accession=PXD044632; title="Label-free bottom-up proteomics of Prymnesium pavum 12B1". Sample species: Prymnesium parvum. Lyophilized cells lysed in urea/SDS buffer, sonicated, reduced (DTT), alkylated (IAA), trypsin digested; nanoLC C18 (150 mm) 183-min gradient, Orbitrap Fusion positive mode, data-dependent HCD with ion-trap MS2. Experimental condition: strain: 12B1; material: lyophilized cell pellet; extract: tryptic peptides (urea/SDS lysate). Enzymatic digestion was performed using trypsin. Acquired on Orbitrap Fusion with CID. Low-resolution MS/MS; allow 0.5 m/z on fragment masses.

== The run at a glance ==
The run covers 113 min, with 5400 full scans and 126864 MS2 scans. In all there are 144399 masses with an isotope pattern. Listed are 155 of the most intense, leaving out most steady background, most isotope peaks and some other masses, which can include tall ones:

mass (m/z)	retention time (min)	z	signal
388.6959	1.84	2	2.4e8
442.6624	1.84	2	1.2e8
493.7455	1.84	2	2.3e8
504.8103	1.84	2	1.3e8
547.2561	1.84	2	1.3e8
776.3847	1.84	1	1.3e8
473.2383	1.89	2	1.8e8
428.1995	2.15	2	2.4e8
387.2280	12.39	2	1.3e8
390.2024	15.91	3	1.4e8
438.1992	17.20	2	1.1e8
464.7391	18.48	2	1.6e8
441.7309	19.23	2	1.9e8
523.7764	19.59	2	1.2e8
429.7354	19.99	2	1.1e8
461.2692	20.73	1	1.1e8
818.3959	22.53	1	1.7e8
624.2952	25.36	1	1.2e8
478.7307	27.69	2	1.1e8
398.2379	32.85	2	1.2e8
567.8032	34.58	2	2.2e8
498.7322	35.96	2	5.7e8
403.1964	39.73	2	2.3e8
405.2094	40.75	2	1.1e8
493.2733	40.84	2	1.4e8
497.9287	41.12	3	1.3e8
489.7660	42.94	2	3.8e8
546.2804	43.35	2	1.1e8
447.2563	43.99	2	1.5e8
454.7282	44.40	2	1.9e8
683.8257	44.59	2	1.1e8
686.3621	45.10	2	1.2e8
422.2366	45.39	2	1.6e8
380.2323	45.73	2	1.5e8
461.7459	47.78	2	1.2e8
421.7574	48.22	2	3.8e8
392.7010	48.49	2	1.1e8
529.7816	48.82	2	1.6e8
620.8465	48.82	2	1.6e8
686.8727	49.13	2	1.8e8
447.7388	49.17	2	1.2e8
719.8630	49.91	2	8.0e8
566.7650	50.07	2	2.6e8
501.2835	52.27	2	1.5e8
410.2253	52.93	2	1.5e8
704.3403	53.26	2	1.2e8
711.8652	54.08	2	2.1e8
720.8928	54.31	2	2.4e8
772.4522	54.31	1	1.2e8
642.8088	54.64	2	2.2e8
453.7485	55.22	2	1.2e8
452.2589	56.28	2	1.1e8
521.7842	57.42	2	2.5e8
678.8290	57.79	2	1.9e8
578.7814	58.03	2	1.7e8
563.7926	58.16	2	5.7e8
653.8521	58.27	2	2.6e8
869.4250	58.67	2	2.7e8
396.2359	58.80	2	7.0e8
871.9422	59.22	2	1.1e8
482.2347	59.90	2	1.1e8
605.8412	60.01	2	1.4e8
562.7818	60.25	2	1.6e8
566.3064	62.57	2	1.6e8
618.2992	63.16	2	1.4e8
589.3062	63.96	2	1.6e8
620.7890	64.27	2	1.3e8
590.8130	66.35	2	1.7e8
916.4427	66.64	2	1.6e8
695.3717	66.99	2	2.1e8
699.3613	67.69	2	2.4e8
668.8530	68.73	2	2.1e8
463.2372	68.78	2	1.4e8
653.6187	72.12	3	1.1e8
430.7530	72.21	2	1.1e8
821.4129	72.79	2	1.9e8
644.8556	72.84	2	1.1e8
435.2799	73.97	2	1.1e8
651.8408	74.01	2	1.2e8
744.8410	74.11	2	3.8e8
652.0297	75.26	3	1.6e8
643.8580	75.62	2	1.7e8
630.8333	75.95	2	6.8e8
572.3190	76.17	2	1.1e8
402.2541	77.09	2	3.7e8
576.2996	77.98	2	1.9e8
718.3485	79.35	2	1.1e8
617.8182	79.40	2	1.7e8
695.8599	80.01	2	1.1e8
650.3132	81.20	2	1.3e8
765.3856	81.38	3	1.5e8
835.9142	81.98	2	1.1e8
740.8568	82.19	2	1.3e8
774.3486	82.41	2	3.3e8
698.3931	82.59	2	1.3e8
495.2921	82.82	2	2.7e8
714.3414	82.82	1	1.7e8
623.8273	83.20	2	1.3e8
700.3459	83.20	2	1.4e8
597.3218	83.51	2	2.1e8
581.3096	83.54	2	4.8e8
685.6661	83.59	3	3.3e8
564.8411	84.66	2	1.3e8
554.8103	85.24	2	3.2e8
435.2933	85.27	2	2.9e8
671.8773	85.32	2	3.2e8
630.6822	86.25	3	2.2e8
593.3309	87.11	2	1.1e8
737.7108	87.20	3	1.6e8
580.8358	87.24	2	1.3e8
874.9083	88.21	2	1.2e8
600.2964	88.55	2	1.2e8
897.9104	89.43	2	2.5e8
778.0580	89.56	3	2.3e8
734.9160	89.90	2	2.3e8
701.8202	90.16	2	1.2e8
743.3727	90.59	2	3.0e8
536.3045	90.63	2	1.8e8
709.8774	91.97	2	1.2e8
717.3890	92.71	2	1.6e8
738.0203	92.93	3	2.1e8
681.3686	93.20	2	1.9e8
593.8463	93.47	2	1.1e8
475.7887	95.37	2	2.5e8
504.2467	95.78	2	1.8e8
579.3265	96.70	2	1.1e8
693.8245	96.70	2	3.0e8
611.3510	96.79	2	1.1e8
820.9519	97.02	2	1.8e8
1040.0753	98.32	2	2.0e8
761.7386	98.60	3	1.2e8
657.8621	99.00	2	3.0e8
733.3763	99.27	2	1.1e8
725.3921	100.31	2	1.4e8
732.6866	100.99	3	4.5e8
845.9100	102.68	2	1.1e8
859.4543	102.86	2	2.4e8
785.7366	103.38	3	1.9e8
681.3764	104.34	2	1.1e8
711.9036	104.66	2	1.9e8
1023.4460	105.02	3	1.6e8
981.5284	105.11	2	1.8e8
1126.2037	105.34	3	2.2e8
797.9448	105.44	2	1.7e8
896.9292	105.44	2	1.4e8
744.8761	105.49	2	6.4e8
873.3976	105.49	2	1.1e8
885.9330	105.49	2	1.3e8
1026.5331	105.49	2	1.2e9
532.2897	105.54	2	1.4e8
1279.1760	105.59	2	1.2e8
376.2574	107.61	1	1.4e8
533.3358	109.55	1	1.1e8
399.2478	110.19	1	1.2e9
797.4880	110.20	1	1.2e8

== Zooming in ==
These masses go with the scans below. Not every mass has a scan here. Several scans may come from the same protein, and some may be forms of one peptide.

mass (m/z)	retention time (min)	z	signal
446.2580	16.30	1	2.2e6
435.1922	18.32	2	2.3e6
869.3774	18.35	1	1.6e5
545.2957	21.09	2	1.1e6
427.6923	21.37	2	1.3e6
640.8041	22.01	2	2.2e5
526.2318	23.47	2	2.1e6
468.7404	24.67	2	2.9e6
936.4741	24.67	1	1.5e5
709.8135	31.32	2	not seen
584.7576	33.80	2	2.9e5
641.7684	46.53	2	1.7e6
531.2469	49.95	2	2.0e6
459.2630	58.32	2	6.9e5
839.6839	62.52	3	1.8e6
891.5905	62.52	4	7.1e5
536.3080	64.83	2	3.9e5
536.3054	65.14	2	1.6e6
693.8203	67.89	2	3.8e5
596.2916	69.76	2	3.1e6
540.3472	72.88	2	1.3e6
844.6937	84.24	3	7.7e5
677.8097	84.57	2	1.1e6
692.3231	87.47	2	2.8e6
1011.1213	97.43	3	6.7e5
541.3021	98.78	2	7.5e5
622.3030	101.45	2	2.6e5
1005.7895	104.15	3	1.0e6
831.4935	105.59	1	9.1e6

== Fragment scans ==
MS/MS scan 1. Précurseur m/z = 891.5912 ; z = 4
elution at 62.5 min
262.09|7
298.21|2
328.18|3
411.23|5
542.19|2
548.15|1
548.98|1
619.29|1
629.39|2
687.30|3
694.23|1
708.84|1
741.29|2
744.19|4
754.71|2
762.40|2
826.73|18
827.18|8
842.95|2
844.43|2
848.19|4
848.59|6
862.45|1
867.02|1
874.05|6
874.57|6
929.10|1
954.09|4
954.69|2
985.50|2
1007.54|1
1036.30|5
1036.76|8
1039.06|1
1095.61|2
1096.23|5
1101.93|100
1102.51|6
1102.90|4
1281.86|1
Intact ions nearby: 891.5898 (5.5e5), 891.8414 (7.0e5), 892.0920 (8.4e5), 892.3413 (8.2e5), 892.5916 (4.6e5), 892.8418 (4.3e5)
Possible sequences:
1) TC[Carbamidomethyl]PVSC[Carbamidomethyl]GVC[Carbamidomethyl]GEEC[Carbamidomethyl]VDTHNDC[Carbamidomethyl]PGWAADGQC[Carbamidomethyl]HK, probability 90%
Identified fragments: b2 at 262.09 | y5 at 629.39 | b6-H2O at 687.30 | y22^3+ at 848.59 | y25^3+ at 954.09 | y27^3+ at 1036.30

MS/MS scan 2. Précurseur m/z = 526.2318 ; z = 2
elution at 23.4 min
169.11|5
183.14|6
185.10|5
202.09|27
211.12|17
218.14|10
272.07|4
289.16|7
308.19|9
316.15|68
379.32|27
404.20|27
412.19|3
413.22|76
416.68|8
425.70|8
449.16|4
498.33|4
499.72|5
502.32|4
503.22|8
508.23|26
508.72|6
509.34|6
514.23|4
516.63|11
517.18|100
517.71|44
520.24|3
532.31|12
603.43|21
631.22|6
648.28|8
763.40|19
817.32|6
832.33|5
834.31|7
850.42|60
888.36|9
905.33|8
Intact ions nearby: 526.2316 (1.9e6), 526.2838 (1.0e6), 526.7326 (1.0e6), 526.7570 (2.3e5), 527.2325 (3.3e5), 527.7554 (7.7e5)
Possible sequences:
1) SNSC[Carbamidomethyl]AQWAK, probability 99%
Identified fragments: b2-NH3 at 185.10 | b2 at 202.09 | y2 at 218.14 | b3-NH3 at 272.07 | b3 at 289.16 | y3 at 404.20 | y7^2+ at 425.70 | b4 at 449.16 | b5-H2O at 502.32 | b5-NH3 at 503.22 | precursor-H2O^2+ at 517.18 | b5 at 520.24 | y4 at 532.31 | y5 at 603.43 | b6-NH3 at 631.22 | b6 at 648.28 | y6 at 763.40 | b7-NH3 at 817.32 | y7-H2O at 832.33 | b7 at 834.31 | y7 at 850.42 | b8-NH3 at 888.36 | b8 at 905.33

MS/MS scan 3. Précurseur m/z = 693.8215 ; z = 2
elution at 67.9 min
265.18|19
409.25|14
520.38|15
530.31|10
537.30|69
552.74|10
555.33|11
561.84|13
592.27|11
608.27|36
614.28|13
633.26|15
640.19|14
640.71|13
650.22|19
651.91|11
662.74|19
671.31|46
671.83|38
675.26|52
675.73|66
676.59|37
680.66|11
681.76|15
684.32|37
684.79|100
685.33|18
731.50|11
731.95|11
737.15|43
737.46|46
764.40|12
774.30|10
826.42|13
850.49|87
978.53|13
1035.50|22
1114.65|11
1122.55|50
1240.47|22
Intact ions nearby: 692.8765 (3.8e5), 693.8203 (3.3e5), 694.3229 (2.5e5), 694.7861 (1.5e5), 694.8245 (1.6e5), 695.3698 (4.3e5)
Possible sequences:
1) YTSNAIEAQMMK, probability 99%
Identified fragments: b2 at 265.18 | y3 at 409.25 | b5-NH3 or y4-NH3 at 520.38 | y4 or b5 at 537.30 | y10^2+ at 561.84 | y5 at 608.27 | b6-NH3 at 633.26 | b6 at 650.22 | precursor-H2O^2+ at 684.79 | y6 at 737.46 | y7 at 850.49 | b9 at 978.53 | y9 at 1035.50 | y10 at 1122.55 | b11 at 1240.47

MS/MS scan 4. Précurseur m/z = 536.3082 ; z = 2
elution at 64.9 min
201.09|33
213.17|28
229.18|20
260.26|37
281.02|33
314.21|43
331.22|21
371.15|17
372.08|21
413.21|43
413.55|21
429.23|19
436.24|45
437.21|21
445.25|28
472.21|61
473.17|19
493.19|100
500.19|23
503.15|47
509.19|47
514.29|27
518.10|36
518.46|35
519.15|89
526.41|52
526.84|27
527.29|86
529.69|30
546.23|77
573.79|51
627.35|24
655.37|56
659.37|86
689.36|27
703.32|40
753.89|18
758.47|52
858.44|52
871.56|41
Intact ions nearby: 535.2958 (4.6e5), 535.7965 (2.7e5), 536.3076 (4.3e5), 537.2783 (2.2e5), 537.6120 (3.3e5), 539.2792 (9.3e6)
Possible sequences:
1) AELVLTNVGR, probability 99%
Identified fragments: b2 at 201.09 | b3 at 314.21 | y3 at 331.22 | b4 at 413.21 | y8^2+ at 436.24 | y4 at 445.25 | b5 at 526.41 | precursor-H2O^2+ at 527.29 | y5 at 546.23 | b6 at 627.35 | y6 at 659.37 | y7 at 758.47 | y8 at 871.56

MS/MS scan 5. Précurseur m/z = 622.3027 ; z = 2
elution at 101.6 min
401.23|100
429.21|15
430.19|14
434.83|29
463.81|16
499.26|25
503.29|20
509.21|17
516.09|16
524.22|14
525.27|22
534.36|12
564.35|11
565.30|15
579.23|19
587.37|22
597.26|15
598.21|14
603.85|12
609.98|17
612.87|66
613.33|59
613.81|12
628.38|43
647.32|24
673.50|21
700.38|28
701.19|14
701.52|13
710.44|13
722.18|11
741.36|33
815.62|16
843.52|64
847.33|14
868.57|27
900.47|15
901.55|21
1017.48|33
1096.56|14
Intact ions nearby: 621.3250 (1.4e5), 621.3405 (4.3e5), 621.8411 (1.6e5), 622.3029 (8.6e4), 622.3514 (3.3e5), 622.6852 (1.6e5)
Possible sequences:
1) [Gln->pyro-Glu]-QDVASLLEEEK, probability 90%
Identified fragments: y9^2+ at 509.21 | y4 at 534.36 | b6-H2O at 579.23 | b6 at 597.26 | precursor-H2O^2+ at 612.87 | y5 at 647.32 | b7 at 710.44 | y7 at 847.33 | y8-H2O at 900.47 | y9 at 1017.48

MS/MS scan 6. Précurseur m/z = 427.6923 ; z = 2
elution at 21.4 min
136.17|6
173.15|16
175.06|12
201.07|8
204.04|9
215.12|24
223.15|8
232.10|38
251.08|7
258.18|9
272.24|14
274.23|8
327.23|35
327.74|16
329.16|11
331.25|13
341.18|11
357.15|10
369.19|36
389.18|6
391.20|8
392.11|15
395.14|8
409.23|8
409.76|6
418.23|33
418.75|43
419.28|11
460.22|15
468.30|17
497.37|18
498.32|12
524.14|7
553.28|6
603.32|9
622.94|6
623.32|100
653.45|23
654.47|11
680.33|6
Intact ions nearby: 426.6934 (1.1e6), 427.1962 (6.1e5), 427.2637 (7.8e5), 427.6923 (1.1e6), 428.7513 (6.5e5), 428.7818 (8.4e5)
Possible sequences:
1) AC[Carbamidomethyl]YEGVR, probability 99%
Identified fragments: imm. Y at 136.17 | y1 at 175.06 | a2 at 204.04 | b2 at 232.10 | y2 at 274.23 | y3 at 331.25 | y6^2+ at 392.11 | b3 at 395.14 | precursor-H2O^2+ at 418.75 | y4 at 460.22 | b4 at 524.14 | a5 at 553.28 | y5 at 623.32 | b6 at 680.33

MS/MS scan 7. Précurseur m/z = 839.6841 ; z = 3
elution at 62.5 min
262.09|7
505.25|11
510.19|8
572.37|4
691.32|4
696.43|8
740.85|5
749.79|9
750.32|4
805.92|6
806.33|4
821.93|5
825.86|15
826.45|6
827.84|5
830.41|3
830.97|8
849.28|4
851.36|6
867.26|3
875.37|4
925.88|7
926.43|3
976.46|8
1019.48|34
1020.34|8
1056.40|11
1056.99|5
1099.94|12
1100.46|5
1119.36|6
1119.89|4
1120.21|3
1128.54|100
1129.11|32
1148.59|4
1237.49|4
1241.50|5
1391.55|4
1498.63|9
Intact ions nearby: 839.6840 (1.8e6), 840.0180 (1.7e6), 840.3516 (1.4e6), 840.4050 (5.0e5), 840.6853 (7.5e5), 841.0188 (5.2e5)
Possible sequences:
1) TC[Carbamidomethyl]GSC[Carbamidomethyl]TTVC[Carbamidomethyl]VDKEPAC[Carbamidomethyl]ADWATK, probability 99%
Identified fragments: b2 at 262.09 | y4 at 505.25 | y9^2+ at 510.19 | y6 at 691.32 | y12^2+ at 696.43 | b13-H2O^2+ at 740.85 | b13^2+ at 749.79 | y21^3+ at 806.33 | y14^2+ at 825.86 | b8-H2O at 849.28 | y7 at 851.36 | b8 at 867.26 | y15^2+ at 875.37 | y16^2+ at 925.88 | y17^2+ at 976.46 | y9 at 1019.48 | y9 13C at 1020.34 | y18^2+ at 1056.40 | y19^2+ or b19^2+ at 1099.94 | y20^2+ at 1128.54 | y10 at 1148.59 | b11 at 1241.50 | y12 at 1391.55 | b13 at 1498.63

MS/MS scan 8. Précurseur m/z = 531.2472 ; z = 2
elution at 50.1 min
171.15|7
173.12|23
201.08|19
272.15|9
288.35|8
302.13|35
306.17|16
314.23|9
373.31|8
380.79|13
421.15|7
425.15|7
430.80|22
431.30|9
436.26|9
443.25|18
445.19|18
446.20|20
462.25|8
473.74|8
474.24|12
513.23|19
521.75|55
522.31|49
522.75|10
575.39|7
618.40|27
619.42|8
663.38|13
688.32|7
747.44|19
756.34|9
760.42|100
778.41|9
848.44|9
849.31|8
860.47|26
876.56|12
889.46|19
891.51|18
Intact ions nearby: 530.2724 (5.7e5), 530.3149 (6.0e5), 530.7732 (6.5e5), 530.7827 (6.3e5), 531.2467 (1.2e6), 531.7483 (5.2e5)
Possible sequences:
1) TAEPELDMR, probability 98%
Identified fragments: b2 at 173.12 | b3 at 302.13 | y2 at 306.17 | y6^2+ at 380.79 | y3 at 421.15 | y7^2+ at 445.19 | precursor-H2O^2+ at 521.75 | y5 at 663.38 | b7 at 756.34 | y6 at 760.42 | y7 at 889.46

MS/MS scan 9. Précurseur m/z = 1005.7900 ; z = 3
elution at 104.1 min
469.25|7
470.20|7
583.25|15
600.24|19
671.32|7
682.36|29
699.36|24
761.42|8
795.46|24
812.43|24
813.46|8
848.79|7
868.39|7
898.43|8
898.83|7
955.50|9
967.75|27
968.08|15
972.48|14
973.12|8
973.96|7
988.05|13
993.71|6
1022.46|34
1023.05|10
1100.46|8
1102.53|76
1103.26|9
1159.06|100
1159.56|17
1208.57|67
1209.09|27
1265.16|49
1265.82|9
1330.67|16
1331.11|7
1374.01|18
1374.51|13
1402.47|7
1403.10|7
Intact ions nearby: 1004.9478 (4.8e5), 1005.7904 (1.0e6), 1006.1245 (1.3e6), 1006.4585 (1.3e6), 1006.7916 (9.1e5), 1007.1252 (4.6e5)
Possible sequences:
1) NPGSMLVLC[Carbamidomethyl]PQSC[Carbamidomethyl]GVC[Carbamidomethyl]HDLEGTLKDEV, probability 90%
Identified fragments: b5-H2O at 469.25 | b6-NH3 at 583.25 | b6 at 600.24 | a7 at 671.32 | b7-NH3 or y18^3+ at 682.36 | b7 at 699.36 | y7 at 761.42 | b8-NH3 at 795.46 | b8 at 812.43 | b8 13C at 813.46 | b9-NH3 at 955.50 | y26^3+ at 967.75 | b9 at 972.48 | y18^2+ at 1022.46 | y10-H2O at 1100.46 | y19^2+ at 1102.53 | y20^2+ at 1159.06 | y21^2+ at 1208.57 | y22^2+ at 1265.16 | y23^2+ at 1330.67 | y24^2+ at 1374.01 | y25^2+ at 1402.47

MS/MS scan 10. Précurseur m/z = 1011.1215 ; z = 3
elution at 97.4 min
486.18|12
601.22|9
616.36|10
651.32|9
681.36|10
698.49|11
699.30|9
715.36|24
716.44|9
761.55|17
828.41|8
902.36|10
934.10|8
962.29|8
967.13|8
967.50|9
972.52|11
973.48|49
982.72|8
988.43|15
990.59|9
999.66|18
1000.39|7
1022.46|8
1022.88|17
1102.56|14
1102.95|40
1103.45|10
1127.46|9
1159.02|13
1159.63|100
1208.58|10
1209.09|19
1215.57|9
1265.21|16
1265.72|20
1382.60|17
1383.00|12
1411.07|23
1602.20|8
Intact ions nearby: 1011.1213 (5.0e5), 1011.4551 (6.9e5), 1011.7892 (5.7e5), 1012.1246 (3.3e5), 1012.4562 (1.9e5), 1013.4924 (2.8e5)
Relative to scan 9, the neutral mass is about 15.99 Da heavier. Recurring here: scan 9's y7, y18^2+, y19^2+, y20^2+, y21^2+ and y22^2+. Shifted by that mass, divided by the ion's charge: scan 9's b6 to 616.36, b7 to 715.36, b8 to 828.41, b9 to 988.43, y26^3+ to 973.48.
Possible sequences:
1) NPGSM[Oxidation]LVLC[Carbamidomethyl]PQSC[Carbamidomethyl]GVC[Carbamidomethyl]HDLEGTLKDEV, probability 90%
Identified fragments: b5-NH3 at 486.18 | b6 at 616.36 | b7-NH3 at 698.49 | b7 at 715.36 | b7 13C at 716.44 | y7 at 761.55 | b8 at 828.41 | b26^3+ at 972.52 | y26^3+ at 973.48 | b9 at 988.43 | y18^2+ at 1022.88 | y19^2+ at 1102.95 | b20-NH3^2+ or b20-H2O^2+ at 1127.46 | y20^2+ at 1159.02 | y21^2+ at 1208.58 | y22^2+ at 1265.21 | y24^2+ at 1382.60 | y25^2+ at 1411.07

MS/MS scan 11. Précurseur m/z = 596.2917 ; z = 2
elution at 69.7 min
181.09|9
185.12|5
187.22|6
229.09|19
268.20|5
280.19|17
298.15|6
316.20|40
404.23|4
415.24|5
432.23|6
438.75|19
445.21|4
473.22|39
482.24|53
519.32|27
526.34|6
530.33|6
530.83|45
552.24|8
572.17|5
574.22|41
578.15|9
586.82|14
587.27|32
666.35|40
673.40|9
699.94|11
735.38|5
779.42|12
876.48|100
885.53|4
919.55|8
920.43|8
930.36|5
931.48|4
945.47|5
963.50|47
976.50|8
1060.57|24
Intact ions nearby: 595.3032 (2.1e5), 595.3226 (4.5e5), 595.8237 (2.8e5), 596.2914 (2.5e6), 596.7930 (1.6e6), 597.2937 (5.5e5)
Possible sequences:
1) MPSPLFSQER, probability 99%
Identified fragments: b2 at 229.09 | b3-H2O at 298.15 | b3 at 316.20 | y3-NH3 at 415.24 | y3 at 432.23 | y7^2+ at 438.75 | y8-H2O^2+ at 473.22 | y8^2+ at 482.24 | y4 at 519.32 | b5 at 526.34 | y9^2+ at 530.83 | precursor-H2O^2+ at 587.27 | y5 at 666.35 | b6 at 673.40 | y6 at 779.42 | y7 at 876.48 | y8-H2O at 945.47 | y8 at 963.50 | y9 at 1060.57

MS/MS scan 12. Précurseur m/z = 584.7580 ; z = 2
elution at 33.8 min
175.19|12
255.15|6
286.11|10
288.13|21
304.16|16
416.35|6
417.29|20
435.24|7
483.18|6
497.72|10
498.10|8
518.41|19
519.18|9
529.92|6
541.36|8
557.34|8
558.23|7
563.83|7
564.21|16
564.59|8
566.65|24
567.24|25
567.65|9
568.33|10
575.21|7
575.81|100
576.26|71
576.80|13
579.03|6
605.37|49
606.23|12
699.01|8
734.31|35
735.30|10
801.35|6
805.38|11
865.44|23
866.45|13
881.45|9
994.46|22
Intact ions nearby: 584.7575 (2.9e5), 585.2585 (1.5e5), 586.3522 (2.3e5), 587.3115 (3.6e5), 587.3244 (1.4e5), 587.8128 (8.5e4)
Possible sequences:
1) SSEMESTEIR, probability 99%
Identified fragments: y1 or b2 at 175.19 | b3-H2O at 286.11 | y2 at 288.13 | b3 at 304.16 | y3 at 417.29 | b4 at 435.24 | y8^2+ at 497.72 | y4 at 518.41 | y9^2+ at 541.36 | b5 at 564.21 | precursor-H2O^2+ at 575.81 | y5 at 605.37 | y5 13C at 606.23 | y6 at 734.31 | y6 13C at 735.30 | y7 at 865.44 | y7 13C at 866.45 | b8 at 881.45 | y8 or b9 at 994.46

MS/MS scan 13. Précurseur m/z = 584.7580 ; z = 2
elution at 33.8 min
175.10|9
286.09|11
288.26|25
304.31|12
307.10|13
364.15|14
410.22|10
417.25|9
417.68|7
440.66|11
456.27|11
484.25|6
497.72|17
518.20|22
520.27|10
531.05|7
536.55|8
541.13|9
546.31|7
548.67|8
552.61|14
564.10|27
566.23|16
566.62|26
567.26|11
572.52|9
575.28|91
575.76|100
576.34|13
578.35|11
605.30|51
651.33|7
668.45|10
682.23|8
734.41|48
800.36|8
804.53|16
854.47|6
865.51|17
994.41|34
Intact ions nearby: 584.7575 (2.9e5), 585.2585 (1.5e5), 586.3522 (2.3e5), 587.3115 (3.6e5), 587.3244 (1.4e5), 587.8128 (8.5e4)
Same precursor as scan 12 and at about the same time. The peaks in common include that scan's b5, y2, y3, y4, y5, y6, y7 and y8^2+.
Possible sequences:
1) SSEMESTEIR, probability 99%
Identified fragments: b2 or y1 at 175.10 | b3-H2O at 286.09 | y2 at 288.26 | y3 at 417.25 | y8^2+ at 497.72 | y4 at 518.20 | b5-H2O at 546.31 | b5 at 564.10 | precursor-H2O^2+ at 575.76 | y5 at 605.30 | b6 at 651.33 | y6 at 734.41 | y7 at 865.51 | y8 at 994.41

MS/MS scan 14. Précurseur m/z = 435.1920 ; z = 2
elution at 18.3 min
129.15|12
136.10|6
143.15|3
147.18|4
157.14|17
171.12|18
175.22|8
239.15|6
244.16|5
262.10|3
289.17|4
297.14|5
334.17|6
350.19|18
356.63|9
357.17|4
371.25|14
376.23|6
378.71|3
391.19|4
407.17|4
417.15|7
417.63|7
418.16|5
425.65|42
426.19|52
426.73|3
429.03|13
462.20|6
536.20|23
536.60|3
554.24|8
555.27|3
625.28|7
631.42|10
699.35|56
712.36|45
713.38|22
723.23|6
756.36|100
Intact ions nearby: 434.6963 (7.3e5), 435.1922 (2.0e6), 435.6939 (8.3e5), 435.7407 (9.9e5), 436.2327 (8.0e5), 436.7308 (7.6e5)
Possible sequences:
1) IGYC[Carbamidomethyl]NDK, probability 99%
Identified fragments: y1-H2O at 129.15 | imm. Y at 136.10 | a2 at 143.15 | y1 at 147.18 | b2 at 171.12 | y2-H2O at 244.16 | y2 at 262.10 | b3 at 334.17 | y5^2+ at 350.19 | y3 at 376.23 | y6^2+ at 378.71 | precursor-H2O^2+ at 426.19 | y4 at 536.20 | y5 at 699.35 | b6 at 723.23 | y6 at 756.36

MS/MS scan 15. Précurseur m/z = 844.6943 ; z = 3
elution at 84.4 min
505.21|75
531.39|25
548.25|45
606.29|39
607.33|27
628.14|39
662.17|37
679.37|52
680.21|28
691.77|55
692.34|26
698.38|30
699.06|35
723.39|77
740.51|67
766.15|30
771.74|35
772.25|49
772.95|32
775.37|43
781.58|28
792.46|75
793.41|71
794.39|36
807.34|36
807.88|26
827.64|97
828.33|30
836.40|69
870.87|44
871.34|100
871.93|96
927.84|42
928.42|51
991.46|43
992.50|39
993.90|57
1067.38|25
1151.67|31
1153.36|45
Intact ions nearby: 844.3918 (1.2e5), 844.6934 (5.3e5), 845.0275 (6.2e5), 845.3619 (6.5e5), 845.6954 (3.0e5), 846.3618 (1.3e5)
Possible sequences:
1) SNQAFMIQAC[Carbamidomethyl]PTSC[Carbamidomethyl]GLC[Carbamidomethyl]TPTC[Carbamidomethyl]K, probability 90%
Identified fragments: y4 at 505.21 | b5 at 548.25 | y5 at 606.29 | b6 at 679.37 | b6 13C at 680.21 | y12^2+ at 691.77 | y6 at 766.15 | y13^2+ at 771.74 | b7 at 792.46 | b15^2+ at 827.64 | y15^2+ at 871.34 | y16^2+ at 927.84 | b9 at 991.46

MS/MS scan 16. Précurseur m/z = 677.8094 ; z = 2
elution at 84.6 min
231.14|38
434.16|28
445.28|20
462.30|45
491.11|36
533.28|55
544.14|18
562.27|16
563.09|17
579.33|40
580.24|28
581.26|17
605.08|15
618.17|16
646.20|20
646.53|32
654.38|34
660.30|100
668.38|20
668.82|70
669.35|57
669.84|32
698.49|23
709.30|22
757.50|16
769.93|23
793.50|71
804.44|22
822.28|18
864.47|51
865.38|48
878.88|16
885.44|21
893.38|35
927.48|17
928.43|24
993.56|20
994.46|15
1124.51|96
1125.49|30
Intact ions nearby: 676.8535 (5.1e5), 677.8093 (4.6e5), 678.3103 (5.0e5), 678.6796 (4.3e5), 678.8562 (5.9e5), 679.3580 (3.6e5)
Possible sequences:
1) TEMEAFLADEAK, probability 99%
Identified fragments: b2 at 231.14 | y4-NH3 at 445.28 | y4 at 462.30 | b4 at 491.11 | y5 at 533.28 | b5-H2O at 544.14 | b5 at 562.27 | y10^2+ at 563.09 | y6 at 646.53 | precursor-H2O^2+ at 668.82 | b6 at 709.30 | y7 at 793.50 | b7-H2O at 804.44 | b7 at 822.28 | y8 at 864.47 | b8 at 893.38 | y9 at 993.56 | y9 13C at 994.46 | y10 at 1124.51 | y10 13C at 1125.49

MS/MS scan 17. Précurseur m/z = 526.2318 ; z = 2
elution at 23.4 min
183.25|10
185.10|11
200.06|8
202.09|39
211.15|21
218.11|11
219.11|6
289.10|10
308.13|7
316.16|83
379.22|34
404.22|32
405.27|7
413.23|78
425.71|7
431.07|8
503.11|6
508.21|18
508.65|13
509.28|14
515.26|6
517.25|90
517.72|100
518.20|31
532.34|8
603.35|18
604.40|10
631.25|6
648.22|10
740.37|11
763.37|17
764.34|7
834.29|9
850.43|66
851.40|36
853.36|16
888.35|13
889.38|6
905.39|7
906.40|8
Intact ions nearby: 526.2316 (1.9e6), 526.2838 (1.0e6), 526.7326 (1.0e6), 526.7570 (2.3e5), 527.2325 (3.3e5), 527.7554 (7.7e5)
Same precursor as scan 2 and at about the same time. Shared peaks include that scan's b8, y2, y3, y4, y5, y6, y7 and y7^2+.
Possible sequences:
1) SNSC[Carbamidomethyl]AQWAK, probability 99%
Identified fragments: b2-NH3 at 185.10 | y2-H2O at 200.06 | b2 at 202.09 | y2 at 218.11 | b3 at 289.10 | y3 at 404.22 | y3 13C at 405.27 | y7^2+ at 425.71 | b4-H2O at 431.07 | b5-NH3 at 503.11 | y4-NH3 at 515.26 | precursor-H2O^2+ at 517.72 | y4 at 532.34 | y5 at 603.35 | y5 13C at 604.40 | b6-NH3 at 631.25 | b6 at 648.22 | y6 at 763.37 | y6 13C at 764.34 | b7 at 834.29 | y7 at 850.43 | y7 13C at 851.40 | b8-NH3 at 888.35 | b8-NH3 13C at 889.38 | b8 at 905.39

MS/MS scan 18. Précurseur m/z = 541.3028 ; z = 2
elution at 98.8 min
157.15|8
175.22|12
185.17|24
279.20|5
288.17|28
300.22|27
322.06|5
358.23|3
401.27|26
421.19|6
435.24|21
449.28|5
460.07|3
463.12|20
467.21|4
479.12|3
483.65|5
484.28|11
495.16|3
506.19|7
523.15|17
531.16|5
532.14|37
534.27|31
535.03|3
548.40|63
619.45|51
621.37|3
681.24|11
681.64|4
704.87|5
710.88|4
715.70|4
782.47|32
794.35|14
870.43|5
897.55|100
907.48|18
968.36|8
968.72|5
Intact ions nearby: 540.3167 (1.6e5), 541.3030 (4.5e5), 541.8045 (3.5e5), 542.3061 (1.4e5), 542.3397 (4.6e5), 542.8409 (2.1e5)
Possible sequences:
1) LADYAFLLR, probability 99%
Identified fragments: y1 at 175.22 | b2 at 185.17 | y2 at 288.17 | b3 at 300.22 | y3 at 401.27 | a4 at 435.24 | y7^2+ at 449.28 | b4 at 463.12 | a5 at 506.19 | precursor-H2O^2+ at 532.14 | b5 at 534.27 | y4 at 548.40 | y5 at 619.45 | b6 at 681.24 | y6 at 782.47 | b7 at 794.35 | y7 at 897.55 | b8 at 907.48

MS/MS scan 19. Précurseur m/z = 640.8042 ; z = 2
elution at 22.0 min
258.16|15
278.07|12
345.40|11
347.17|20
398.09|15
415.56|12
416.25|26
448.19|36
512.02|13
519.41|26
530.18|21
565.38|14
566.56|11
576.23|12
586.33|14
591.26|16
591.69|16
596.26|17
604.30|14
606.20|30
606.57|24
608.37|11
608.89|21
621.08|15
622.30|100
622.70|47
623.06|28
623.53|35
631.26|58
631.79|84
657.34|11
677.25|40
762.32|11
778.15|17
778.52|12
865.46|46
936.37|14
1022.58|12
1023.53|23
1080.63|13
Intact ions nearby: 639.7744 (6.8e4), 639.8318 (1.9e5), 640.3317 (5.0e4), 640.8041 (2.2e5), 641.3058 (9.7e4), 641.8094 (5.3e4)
Possible sequences:
1) DAASASTASATTAR, probability 99%
Identified fragments: b3 at 258.16 | b4 at 345.40 | y3 at 347.17 | b5-H2O at 398.09 | b5 at 416.25 | y4 at 448.19 | y5 at 519.41 | b7-H2O at 586.33 | b7 at 604.30 | y6 at 606.20 | precursor-H2O^2+ at 631.79 | b8-H2O at 657.34 | y7 at 677.25 | b9 at 762.32 | y8 at 778.52 | y9 at 865.46 | y10 at 936.37 | y11 at 1023.53

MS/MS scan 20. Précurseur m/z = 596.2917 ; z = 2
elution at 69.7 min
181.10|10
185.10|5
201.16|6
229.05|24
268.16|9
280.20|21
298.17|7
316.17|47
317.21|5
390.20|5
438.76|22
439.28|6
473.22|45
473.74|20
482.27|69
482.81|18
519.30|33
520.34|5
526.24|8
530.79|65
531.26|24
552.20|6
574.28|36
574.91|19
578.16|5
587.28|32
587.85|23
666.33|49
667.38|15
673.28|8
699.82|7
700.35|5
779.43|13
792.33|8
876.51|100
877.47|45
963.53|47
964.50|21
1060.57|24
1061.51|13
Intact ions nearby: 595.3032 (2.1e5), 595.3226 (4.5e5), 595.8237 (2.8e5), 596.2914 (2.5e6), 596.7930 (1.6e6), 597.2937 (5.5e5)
The same precursor as scan 11 and at about the same time. Shared peaks include that scan's y5, y6, y7, y7^2+, y8, y8^2+, y9 and y9^2+.
Possible sequences:
1) MPSPLFSQER, probability 99%
Identified fragments: a2 at 201.16 | b2 at 229.05 | b3-H2O at 298.17 | b3 at 316.17 | y6^2+ at 390.20 | y7^2+ at 438.76 | y8^2+ at 482.27 | y4 at 519.30 | y4 13C at 520.34 | b5 at 526.24 | y9^2+ at 530.79 | precursor-H2O^2+ at 587.28 | y5 at 666.33 | y5 13C at 667.38 | b6 at 673.28 | y6 at 779.43 | y7 at 876.51 | y7 13C at 877.47 | y8 at 963.53 | y8 13C at 964.50 | y9 at 1060.57 | y9 13C at 1061.51

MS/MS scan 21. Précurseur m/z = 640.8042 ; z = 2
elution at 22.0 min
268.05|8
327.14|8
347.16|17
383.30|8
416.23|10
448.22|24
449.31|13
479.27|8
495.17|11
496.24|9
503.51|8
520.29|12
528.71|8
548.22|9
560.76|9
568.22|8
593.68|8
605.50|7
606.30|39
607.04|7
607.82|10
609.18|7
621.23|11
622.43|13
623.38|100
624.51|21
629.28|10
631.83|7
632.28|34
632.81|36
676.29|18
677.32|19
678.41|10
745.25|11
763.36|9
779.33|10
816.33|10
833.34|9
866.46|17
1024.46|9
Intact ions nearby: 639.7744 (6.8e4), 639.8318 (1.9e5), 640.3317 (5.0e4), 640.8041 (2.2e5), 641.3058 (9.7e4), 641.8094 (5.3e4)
The same precursor as scan 19 and at about the same time. The peaks in common include scan 19's b5, y3, y4, y6 and y7.
Possible sequences:
1) DAASASTASATTAR, probability 99%
Identified fragments: b4-H2O at 327.14 | y3 at 347.16 | b5 at 416.23 | y4 at 448.22 | y12^2+ at 548.22 | y6 at 606.30 | precursor-H2O^2+ at 631.83 | y7 at 677.32 | y7 13C at 678.41 | b10 at 833.34

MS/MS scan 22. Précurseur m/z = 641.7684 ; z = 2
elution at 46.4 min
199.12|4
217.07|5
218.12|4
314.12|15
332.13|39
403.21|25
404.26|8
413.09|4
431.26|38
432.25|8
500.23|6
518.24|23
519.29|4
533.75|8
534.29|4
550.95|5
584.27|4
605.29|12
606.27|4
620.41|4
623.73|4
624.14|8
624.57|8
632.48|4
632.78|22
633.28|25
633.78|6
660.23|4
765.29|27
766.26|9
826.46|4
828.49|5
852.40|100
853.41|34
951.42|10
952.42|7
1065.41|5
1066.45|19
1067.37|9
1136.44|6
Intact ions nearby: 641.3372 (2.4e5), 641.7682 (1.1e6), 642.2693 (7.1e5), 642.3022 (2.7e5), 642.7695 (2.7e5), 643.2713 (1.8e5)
Possible sequences:
1) DTDVSC[Carbamidomethyl]SNWAK, probability 99%
Identified fragments: b2-H2O at 199.12 | b2 at 217.07 | y2 at 218.12 | b3-H2O at 314.12 | b3 at 332.13 | a4 at 403.21 | y3 at 404.26 | b4-H2O at 413.09 | b4 at 431.26 | b4 13C at 432.25 | y4 or b5 at 518.24 | y9^2+ at 533.75 | y10^2+ at 584.27 | y5 at 605.29 | y5 13C at 606.27 | precursor-H2O^2+ at 632.78 | b6-H2O at 660.23 | b7 or y6 at 765.29 | y7 at 852.40 | y7 13C at 853.41 | y8 at 951.42 | y8 13C at 952.42 | b9 at 1065.41 | y9 at 1066.45 | y9 13C at 1067.37 | b10 at 1136.44

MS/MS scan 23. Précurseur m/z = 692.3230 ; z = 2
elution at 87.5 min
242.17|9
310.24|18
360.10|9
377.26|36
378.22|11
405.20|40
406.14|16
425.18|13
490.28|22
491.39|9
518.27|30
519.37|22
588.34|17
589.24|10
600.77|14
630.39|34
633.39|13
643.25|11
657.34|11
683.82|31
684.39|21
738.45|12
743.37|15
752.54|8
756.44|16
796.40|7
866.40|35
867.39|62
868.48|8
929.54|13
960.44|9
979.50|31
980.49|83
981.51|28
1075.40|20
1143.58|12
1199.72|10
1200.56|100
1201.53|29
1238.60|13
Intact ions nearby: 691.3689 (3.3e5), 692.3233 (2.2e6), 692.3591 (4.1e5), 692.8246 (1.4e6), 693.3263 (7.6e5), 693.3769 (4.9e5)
Possible sequences:
1) ALGYIDYYDYK, probability 99%
Identified fragments: b3 at 242.17 | y2 at 310.24 | a4 at 377.26 | b4 at 405.20 | y3 at 425.18 | b5 at 518.27 | y4 at 588.34 | b6 at 633.39 | b7 at 796.40 | y6 at 866.40 | y7 at 979.50 | y9 at 1199.72

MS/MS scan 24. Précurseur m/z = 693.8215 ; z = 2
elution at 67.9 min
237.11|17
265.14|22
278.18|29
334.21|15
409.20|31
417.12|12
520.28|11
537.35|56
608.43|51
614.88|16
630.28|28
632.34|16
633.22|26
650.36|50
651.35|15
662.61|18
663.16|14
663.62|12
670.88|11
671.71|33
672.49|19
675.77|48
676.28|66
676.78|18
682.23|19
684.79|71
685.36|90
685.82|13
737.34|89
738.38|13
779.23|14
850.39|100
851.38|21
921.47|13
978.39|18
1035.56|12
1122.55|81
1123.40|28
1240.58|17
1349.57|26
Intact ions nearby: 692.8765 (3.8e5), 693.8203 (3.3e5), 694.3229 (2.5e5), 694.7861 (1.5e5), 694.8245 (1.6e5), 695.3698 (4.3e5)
Same precursor as scan 3 and at about the same time. The peaks in common include that scan's b9, b11, y3, y5, y6, y7, y9 and y10.
Possible sequences:
1) YTSNAIEAQMMK, probability 99%
Identified fragments: a2 at 237.11 | b2 at 265.14 | y2 at 278.18 | b3-H2O at 334.21 | y3 at 409.20 | y4-NH3 or b5-NH3 at 520.28 | y4 at 537.35 | y5 at 608.43 | b6-H2O at 632.34 | b6-NH3 at 633.22 | b6 at 650.36 | b6 13C at 651.35 | precursor-H2O^2+ at 684.79 | y6 at 737.34 | y6 13C at 738.38 | b7 at 779.23 | y7 at 850.39 | y7 13C at 851.38 | y8 at 921.47 | b9 at 978.39 | y9 at 1035.56 | y10 at 1122.55 | y10 13C at 1123.40 | b11 at 1240.58

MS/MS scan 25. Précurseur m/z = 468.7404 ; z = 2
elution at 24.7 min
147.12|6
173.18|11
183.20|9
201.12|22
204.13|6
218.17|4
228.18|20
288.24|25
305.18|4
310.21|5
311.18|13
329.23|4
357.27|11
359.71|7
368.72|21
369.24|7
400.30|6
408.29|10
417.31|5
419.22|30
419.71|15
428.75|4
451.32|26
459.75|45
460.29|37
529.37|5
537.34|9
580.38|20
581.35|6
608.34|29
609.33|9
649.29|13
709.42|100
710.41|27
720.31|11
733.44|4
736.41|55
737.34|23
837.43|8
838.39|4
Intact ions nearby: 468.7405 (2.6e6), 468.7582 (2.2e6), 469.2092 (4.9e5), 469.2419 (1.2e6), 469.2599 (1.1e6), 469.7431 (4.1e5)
Possible sequences:
1) VTQAEGFGK, probability 99%
Identified fragments: y1 at 147.12 | a2 at 173.18 | b2-H2O at 183.20 | b2 at 201.12 | y2 at 204.13 | b3-H2O at 311.18 | b3 at 329.23 | y7-H2O^2+ at 359.71 | y7^2+ at 368.72 | b4 at 400.30 | y4 at 408.29 | y8^2+ at 419.22 | precursor-H2O^2+ at 459.75 | b5 at 529.37 | y5 at 537.34 | y6 at 608.34 | y6 13C at 609.33 | b7 at 733.44 | y7 at 736.41 | y7 13C at 737.34 | y8 at 837.43 | y8 13C at 838.39

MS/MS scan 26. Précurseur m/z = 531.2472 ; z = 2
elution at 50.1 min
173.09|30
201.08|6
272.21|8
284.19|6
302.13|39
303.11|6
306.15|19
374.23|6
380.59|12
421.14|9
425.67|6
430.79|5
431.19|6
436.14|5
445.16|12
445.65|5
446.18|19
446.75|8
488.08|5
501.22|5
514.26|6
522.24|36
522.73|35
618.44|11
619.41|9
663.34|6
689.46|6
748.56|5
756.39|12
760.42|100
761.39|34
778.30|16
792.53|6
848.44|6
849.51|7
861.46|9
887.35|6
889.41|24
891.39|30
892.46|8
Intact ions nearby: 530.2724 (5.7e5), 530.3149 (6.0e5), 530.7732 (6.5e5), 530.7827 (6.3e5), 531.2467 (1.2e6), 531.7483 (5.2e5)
The same precursor as scan 8 and at about the same time. Recurring here: scan 8's b7, y2, y3, y5, y6, y6^2+, y7 and y7^2+.
Possible sequences:
1) TAEPELDMR, probability 99%
Identified fragments: b2 at 173.09 | b3-H2O at 284.19 | b3 at 302.13 | y2 at 306.15 | y6^2+ at 380.59 | y3 at 421.14 | y7^2+ at 445.16 | precursor-H2O^2+ at 522.24 | y5 at 663.34 | b7 at 756.39 | y6 at 760.42 | y6 13C at 761.39 | b8 at 887.35 | y7 at 889.41

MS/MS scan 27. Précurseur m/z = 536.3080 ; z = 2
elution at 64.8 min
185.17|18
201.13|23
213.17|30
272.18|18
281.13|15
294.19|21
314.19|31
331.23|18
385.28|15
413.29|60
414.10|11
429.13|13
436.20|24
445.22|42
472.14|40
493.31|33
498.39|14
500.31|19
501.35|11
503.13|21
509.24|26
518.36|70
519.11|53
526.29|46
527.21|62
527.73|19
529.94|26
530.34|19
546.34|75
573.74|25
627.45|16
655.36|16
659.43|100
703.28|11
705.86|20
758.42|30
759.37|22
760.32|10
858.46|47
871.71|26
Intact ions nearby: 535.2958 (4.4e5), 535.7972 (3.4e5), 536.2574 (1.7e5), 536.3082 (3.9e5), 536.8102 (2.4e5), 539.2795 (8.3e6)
Same precursor as scan 4 and at about the same time. The peaks in common include scan 4's b5, b6, y3, y4, y5, y6, y7 and y8.
Possible sequences:
1) AELVLTNVGR, probability 99%
Identified fragments: b2 at 201.13 | b3 at 314.19 | y3 at 331.23 | a4 at 385.28 | b4 at 413.29 | b4 13C at 414.10 | y4 at 445.22 | a5 at 498.39 | b5 at 526.29 | precursor-H2O^2+ at 527.21 | y5 at 546.34 | b6 at 627.45 | y6 at 659.43 | y7 at 758.42 | y8 at 871.71

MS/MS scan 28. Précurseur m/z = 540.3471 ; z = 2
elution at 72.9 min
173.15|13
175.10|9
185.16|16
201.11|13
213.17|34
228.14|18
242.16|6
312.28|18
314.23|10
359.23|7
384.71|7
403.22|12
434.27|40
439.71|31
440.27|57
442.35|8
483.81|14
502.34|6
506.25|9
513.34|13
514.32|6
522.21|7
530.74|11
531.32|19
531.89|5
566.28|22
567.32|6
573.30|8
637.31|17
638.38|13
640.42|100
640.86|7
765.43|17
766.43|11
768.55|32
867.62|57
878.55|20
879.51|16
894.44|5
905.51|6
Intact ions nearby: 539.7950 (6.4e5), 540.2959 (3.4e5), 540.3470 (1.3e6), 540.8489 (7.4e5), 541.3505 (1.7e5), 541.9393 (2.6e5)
Possible sequences:
1) VIVQPALAIR, probability 99%
Identified fragments: y1 at 175.10 | a2 at 185.16 | b2 at 213.17 | b3 at 312.28 | y3 at 359.23 | y7^2+ at 384.71 | y8^2+ at 434.27 | b4 at 440.27 | precursor-H2O^2+ at 531.32 | y6 at 640.42 | y7 at 768.55 | y8 at 867.62 | b9 at 905.51

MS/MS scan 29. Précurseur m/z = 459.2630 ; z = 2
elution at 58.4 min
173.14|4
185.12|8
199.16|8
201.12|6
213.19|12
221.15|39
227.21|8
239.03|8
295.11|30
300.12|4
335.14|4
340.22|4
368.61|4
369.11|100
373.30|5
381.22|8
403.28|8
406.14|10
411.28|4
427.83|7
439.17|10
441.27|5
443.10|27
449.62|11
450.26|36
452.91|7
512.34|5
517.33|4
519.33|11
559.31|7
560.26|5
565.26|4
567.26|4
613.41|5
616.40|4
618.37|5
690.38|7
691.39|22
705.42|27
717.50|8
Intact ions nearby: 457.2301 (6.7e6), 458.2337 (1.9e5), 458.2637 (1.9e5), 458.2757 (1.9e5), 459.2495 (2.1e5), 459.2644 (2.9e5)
Possible sequences:
1) VLSVLAC[Carbamidomethyl]R, probability 99%
Identified fragments: a2 at 185.12 | b2 at 213.19 | y2 at 335.14 | b4-H2O at 381.22 | y3 at 406.14 | precursor-H2O^2+ at 450.26 | b5 at 512.34 | y4 at 519.33 | y5 at 618.37 | y6 at 705.42

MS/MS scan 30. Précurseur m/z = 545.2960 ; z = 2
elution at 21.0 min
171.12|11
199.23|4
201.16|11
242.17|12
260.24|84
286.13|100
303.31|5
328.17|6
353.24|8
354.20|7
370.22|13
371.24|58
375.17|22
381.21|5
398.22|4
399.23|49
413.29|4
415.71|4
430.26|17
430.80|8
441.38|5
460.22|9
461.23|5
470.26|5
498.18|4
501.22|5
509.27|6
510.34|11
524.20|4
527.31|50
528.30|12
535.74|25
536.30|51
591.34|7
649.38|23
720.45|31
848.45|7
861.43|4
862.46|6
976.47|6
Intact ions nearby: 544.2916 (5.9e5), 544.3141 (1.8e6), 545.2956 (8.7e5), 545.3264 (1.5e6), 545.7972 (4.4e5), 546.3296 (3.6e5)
Possible sequences:
1) IGAQATSGTGVK, probability 99%
Identified fragments: b2 at 171.12 | b3 at 242.17 | y3 at 303.31 | b4-NH3 at 353.24 | b4 at 370.22 | a5 at 413.29 | y9-H2O^2+ at 415.71 | b5 at 441.38 | y10^2+ at 460.22 | y5 at 461.23 | b6-H2O at 524.20 | precursor-H2O^2+ at 536.30 | y7 at 649.38 | y8 at 720.45 | y9 at 848.45 | y11 at 976.47

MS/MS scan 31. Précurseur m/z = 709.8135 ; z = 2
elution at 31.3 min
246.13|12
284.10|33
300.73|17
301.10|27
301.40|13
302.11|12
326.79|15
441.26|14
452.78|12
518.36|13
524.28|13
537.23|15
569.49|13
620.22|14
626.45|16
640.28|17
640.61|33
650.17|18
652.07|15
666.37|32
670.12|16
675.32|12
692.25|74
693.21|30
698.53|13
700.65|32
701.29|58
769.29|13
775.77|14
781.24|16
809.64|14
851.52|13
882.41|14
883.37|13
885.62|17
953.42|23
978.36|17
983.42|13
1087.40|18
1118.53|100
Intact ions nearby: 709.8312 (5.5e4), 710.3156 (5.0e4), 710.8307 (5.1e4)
Relative to scan 3, the neutral mass is about 31.98 Da heavier. The peaks in common include scan 3's b6 and b9. Moved by the same mass: scan 3's y3 to 441.26, y5 to 640.61, y6 to 769.29, y7 to 882.41.
Possible sequences:
1) YTSNAIEAQM[Oxidation]M[Oxidation]K, probability 99%
Identified fragments: y3 at 441.26 | b5 at 537.23 | y5 at 640.61 | b6 at 650.17 | precursor-H2O^2+ at 701.29 | y6 at 769.29 | y7 at 882.41 | y8 at 953.42 | b9 at 978.36

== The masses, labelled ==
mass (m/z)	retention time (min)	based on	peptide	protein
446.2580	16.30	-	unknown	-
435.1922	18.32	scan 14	IGYC[Carbamidomethyl]NDK	ShKT domain-containing protein (A0AB34JVN0)
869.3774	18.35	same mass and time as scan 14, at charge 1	IGYC[Carbamidomethyl]NDK	ShKT domain-containing protein (A0AB34JVN0)
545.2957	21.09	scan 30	IGAQATSGTGVK	CBM20 domain-containing protein (A0AB34JE74)
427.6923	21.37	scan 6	AC[Carbamidomethyl]YEGVR	Peptidase M3A/M3B catalytic domain-containing protein (A0AB34J586)
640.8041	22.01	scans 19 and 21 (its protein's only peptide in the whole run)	DAASASTASATTAR	Uncharacterized protein (A0AB34KAE4) (rests on one peptide)
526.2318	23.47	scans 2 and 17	SNSC[Carbamidomethyl]AQWAK	ShKT domain-containing protein (A0AB34JVN0)
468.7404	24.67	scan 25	VTQAEGFGK	Peptidase M3A/M3B catalytic domain-containing protein (A0AB34J586)
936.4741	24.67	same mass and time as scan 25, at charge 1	VTQAEGFGK	Peptidase M3A/M3B catalytic domain-containing protein (A0AB34J586)
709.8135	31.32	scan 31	YTSNAIEAQM[Oxidation]M[Oxidation]K	Trafficking protein particle complex subunit 8 (A0AB34K6S9)
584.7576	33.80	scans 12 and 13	SSEMESTEIR	CBM20 domain-containing protein (A0AB34JE74)
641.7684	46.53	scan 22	DTDVSC[Carbamidomethyl]SNWAK	ShKT domain-containing protein (A0AB34JVN0)
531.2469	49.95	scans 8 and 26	TAEPELDMR	Peptidase M3A/M3B catalytic domain-containing protein (A0AB34J586)
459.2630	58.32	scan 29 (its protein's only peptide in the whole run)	VLSVLAC[Carbamidomethyl]R	ethanolamine-phosphate cytidylyltransferase (A0AB34IU92) (rests on one peptide)
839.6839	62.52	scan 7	TC[Carbamidomethyl]GSC[Carbamidomethyl]TTVC[Carbamidomethyl]VDKEPAC[Carbamidomethyl]ADWATK	ShKT domain-containing protein (A0AB34JVN0)
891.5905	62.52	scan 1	TC[Carbamidomethyl]PVSC[Carbamidomethyl]GVC[Carbamidomethyl]GEEC[Carbamidomethyl]VDTHNDC[Carbamidomethyl]PGWAADGQC[Carbamidomethyl]HK	ShKT domain-containing protein (A0AB34JVN0)
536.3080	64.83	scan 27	AELVLTNVGR	Trafficking protein particle complex subunit 8 (A0AB34K6S9)
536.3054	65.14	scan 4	AELVLTNVGR	Trafficking protein particle complex subunit 8 (A0AB34K6S9)
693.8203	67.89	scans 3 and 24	YTSNAIEAQMMK	Trafficking protein particle complex subunit 8 (A0AB34K6S9)
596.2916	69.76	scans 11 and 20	MPSPLFSQER	Peptidase M3A/M3B catalytic domain-containing protein (A0AB34J586)
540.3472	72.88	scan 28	VIVQPALAIR	Trafficking protein particle complex subunit 8 (A0AB34K6S9)
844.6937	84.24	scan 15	SNQAFMIQAC[Carbamidomethyl]PTSC[Carbamidomethyl]GLC[Carbamidomethyl]TPTC[Carbamidomethyl]K	ShKT domain-containing protein (A0AB34JVN0)
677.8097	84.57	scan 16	TEMEAFLADEAK	Peptidase M3A/M3B catalytic domain-containing protein (A0AB34J586)
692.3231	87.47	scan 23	ALGYIDYYDYK	Peptidase M3A/M3B catalytic domain-containing protein (A0AB34J586)
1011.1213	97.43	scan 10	NPGSM[Oxidation]LVLC[Carbamidomethyl]PQSC[Carbamidomethyl]GVC[Carbamidomethyl]HDLEGTLKDEV	ShKT domain-containing protein (A0AB34JVN0)
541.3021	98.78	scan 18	LADYAFLLR	Trafficking protein particle complex subunit 8 (A0AB34K6S9)
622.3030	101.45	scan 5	[Gln->pyro-Glu]-QDVASLLEEEK	Peptidase M3A/M3B catalytic domain-containing protein (A0AB34J586)
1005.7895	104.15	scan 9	NPGSMLVLC[Carbamidomethyl]PQSC[Carbamidomethyl]GVC[Carbamidomethyl]HDLEGTLKDEV	ShKT domain-containing protein (A0AB34JVN0)
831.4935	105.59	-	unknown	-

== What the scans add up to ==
- Scans 1, 2, 7, 9, 10, 14, 15, 17 and 22: 7 peptides of ShKT domain-containing protein (AB1Y20_019790, A0AB34JVN0). These scans cover residues 21-36, 65-75, 81-102, 127-157, 208-229 and 235-261 of its 261 residues.
- Scans 3, 4, 18, 24, 27, 28 and 31: 4 peptides of Trafficking protein particle complex subunit 8 (AB1Y20_001120, A0AB34K6S9). These scans cover residues 342-362, 820-829 and 951-960 of its 1334 residues.
- Scans 5, 6, 8, 11, 16, 20, 23, 25 and 26: 7 peptides of Peptidase M3A/M3B catalytic domain-containing protein (AB1Y20_004983, A0AB34J586). These scans cover residues 99-110, 203-209, 233-252, 403-412, 600-610 and 631-639 of its 677 residues.
- Scans 12, 13 and 30: 2 peptides of CBM20 domain-containing protein (AB1Y20_023261, A0AB34JE74). These scans cover residues 149-160 and 535-544 of its 1026 residues.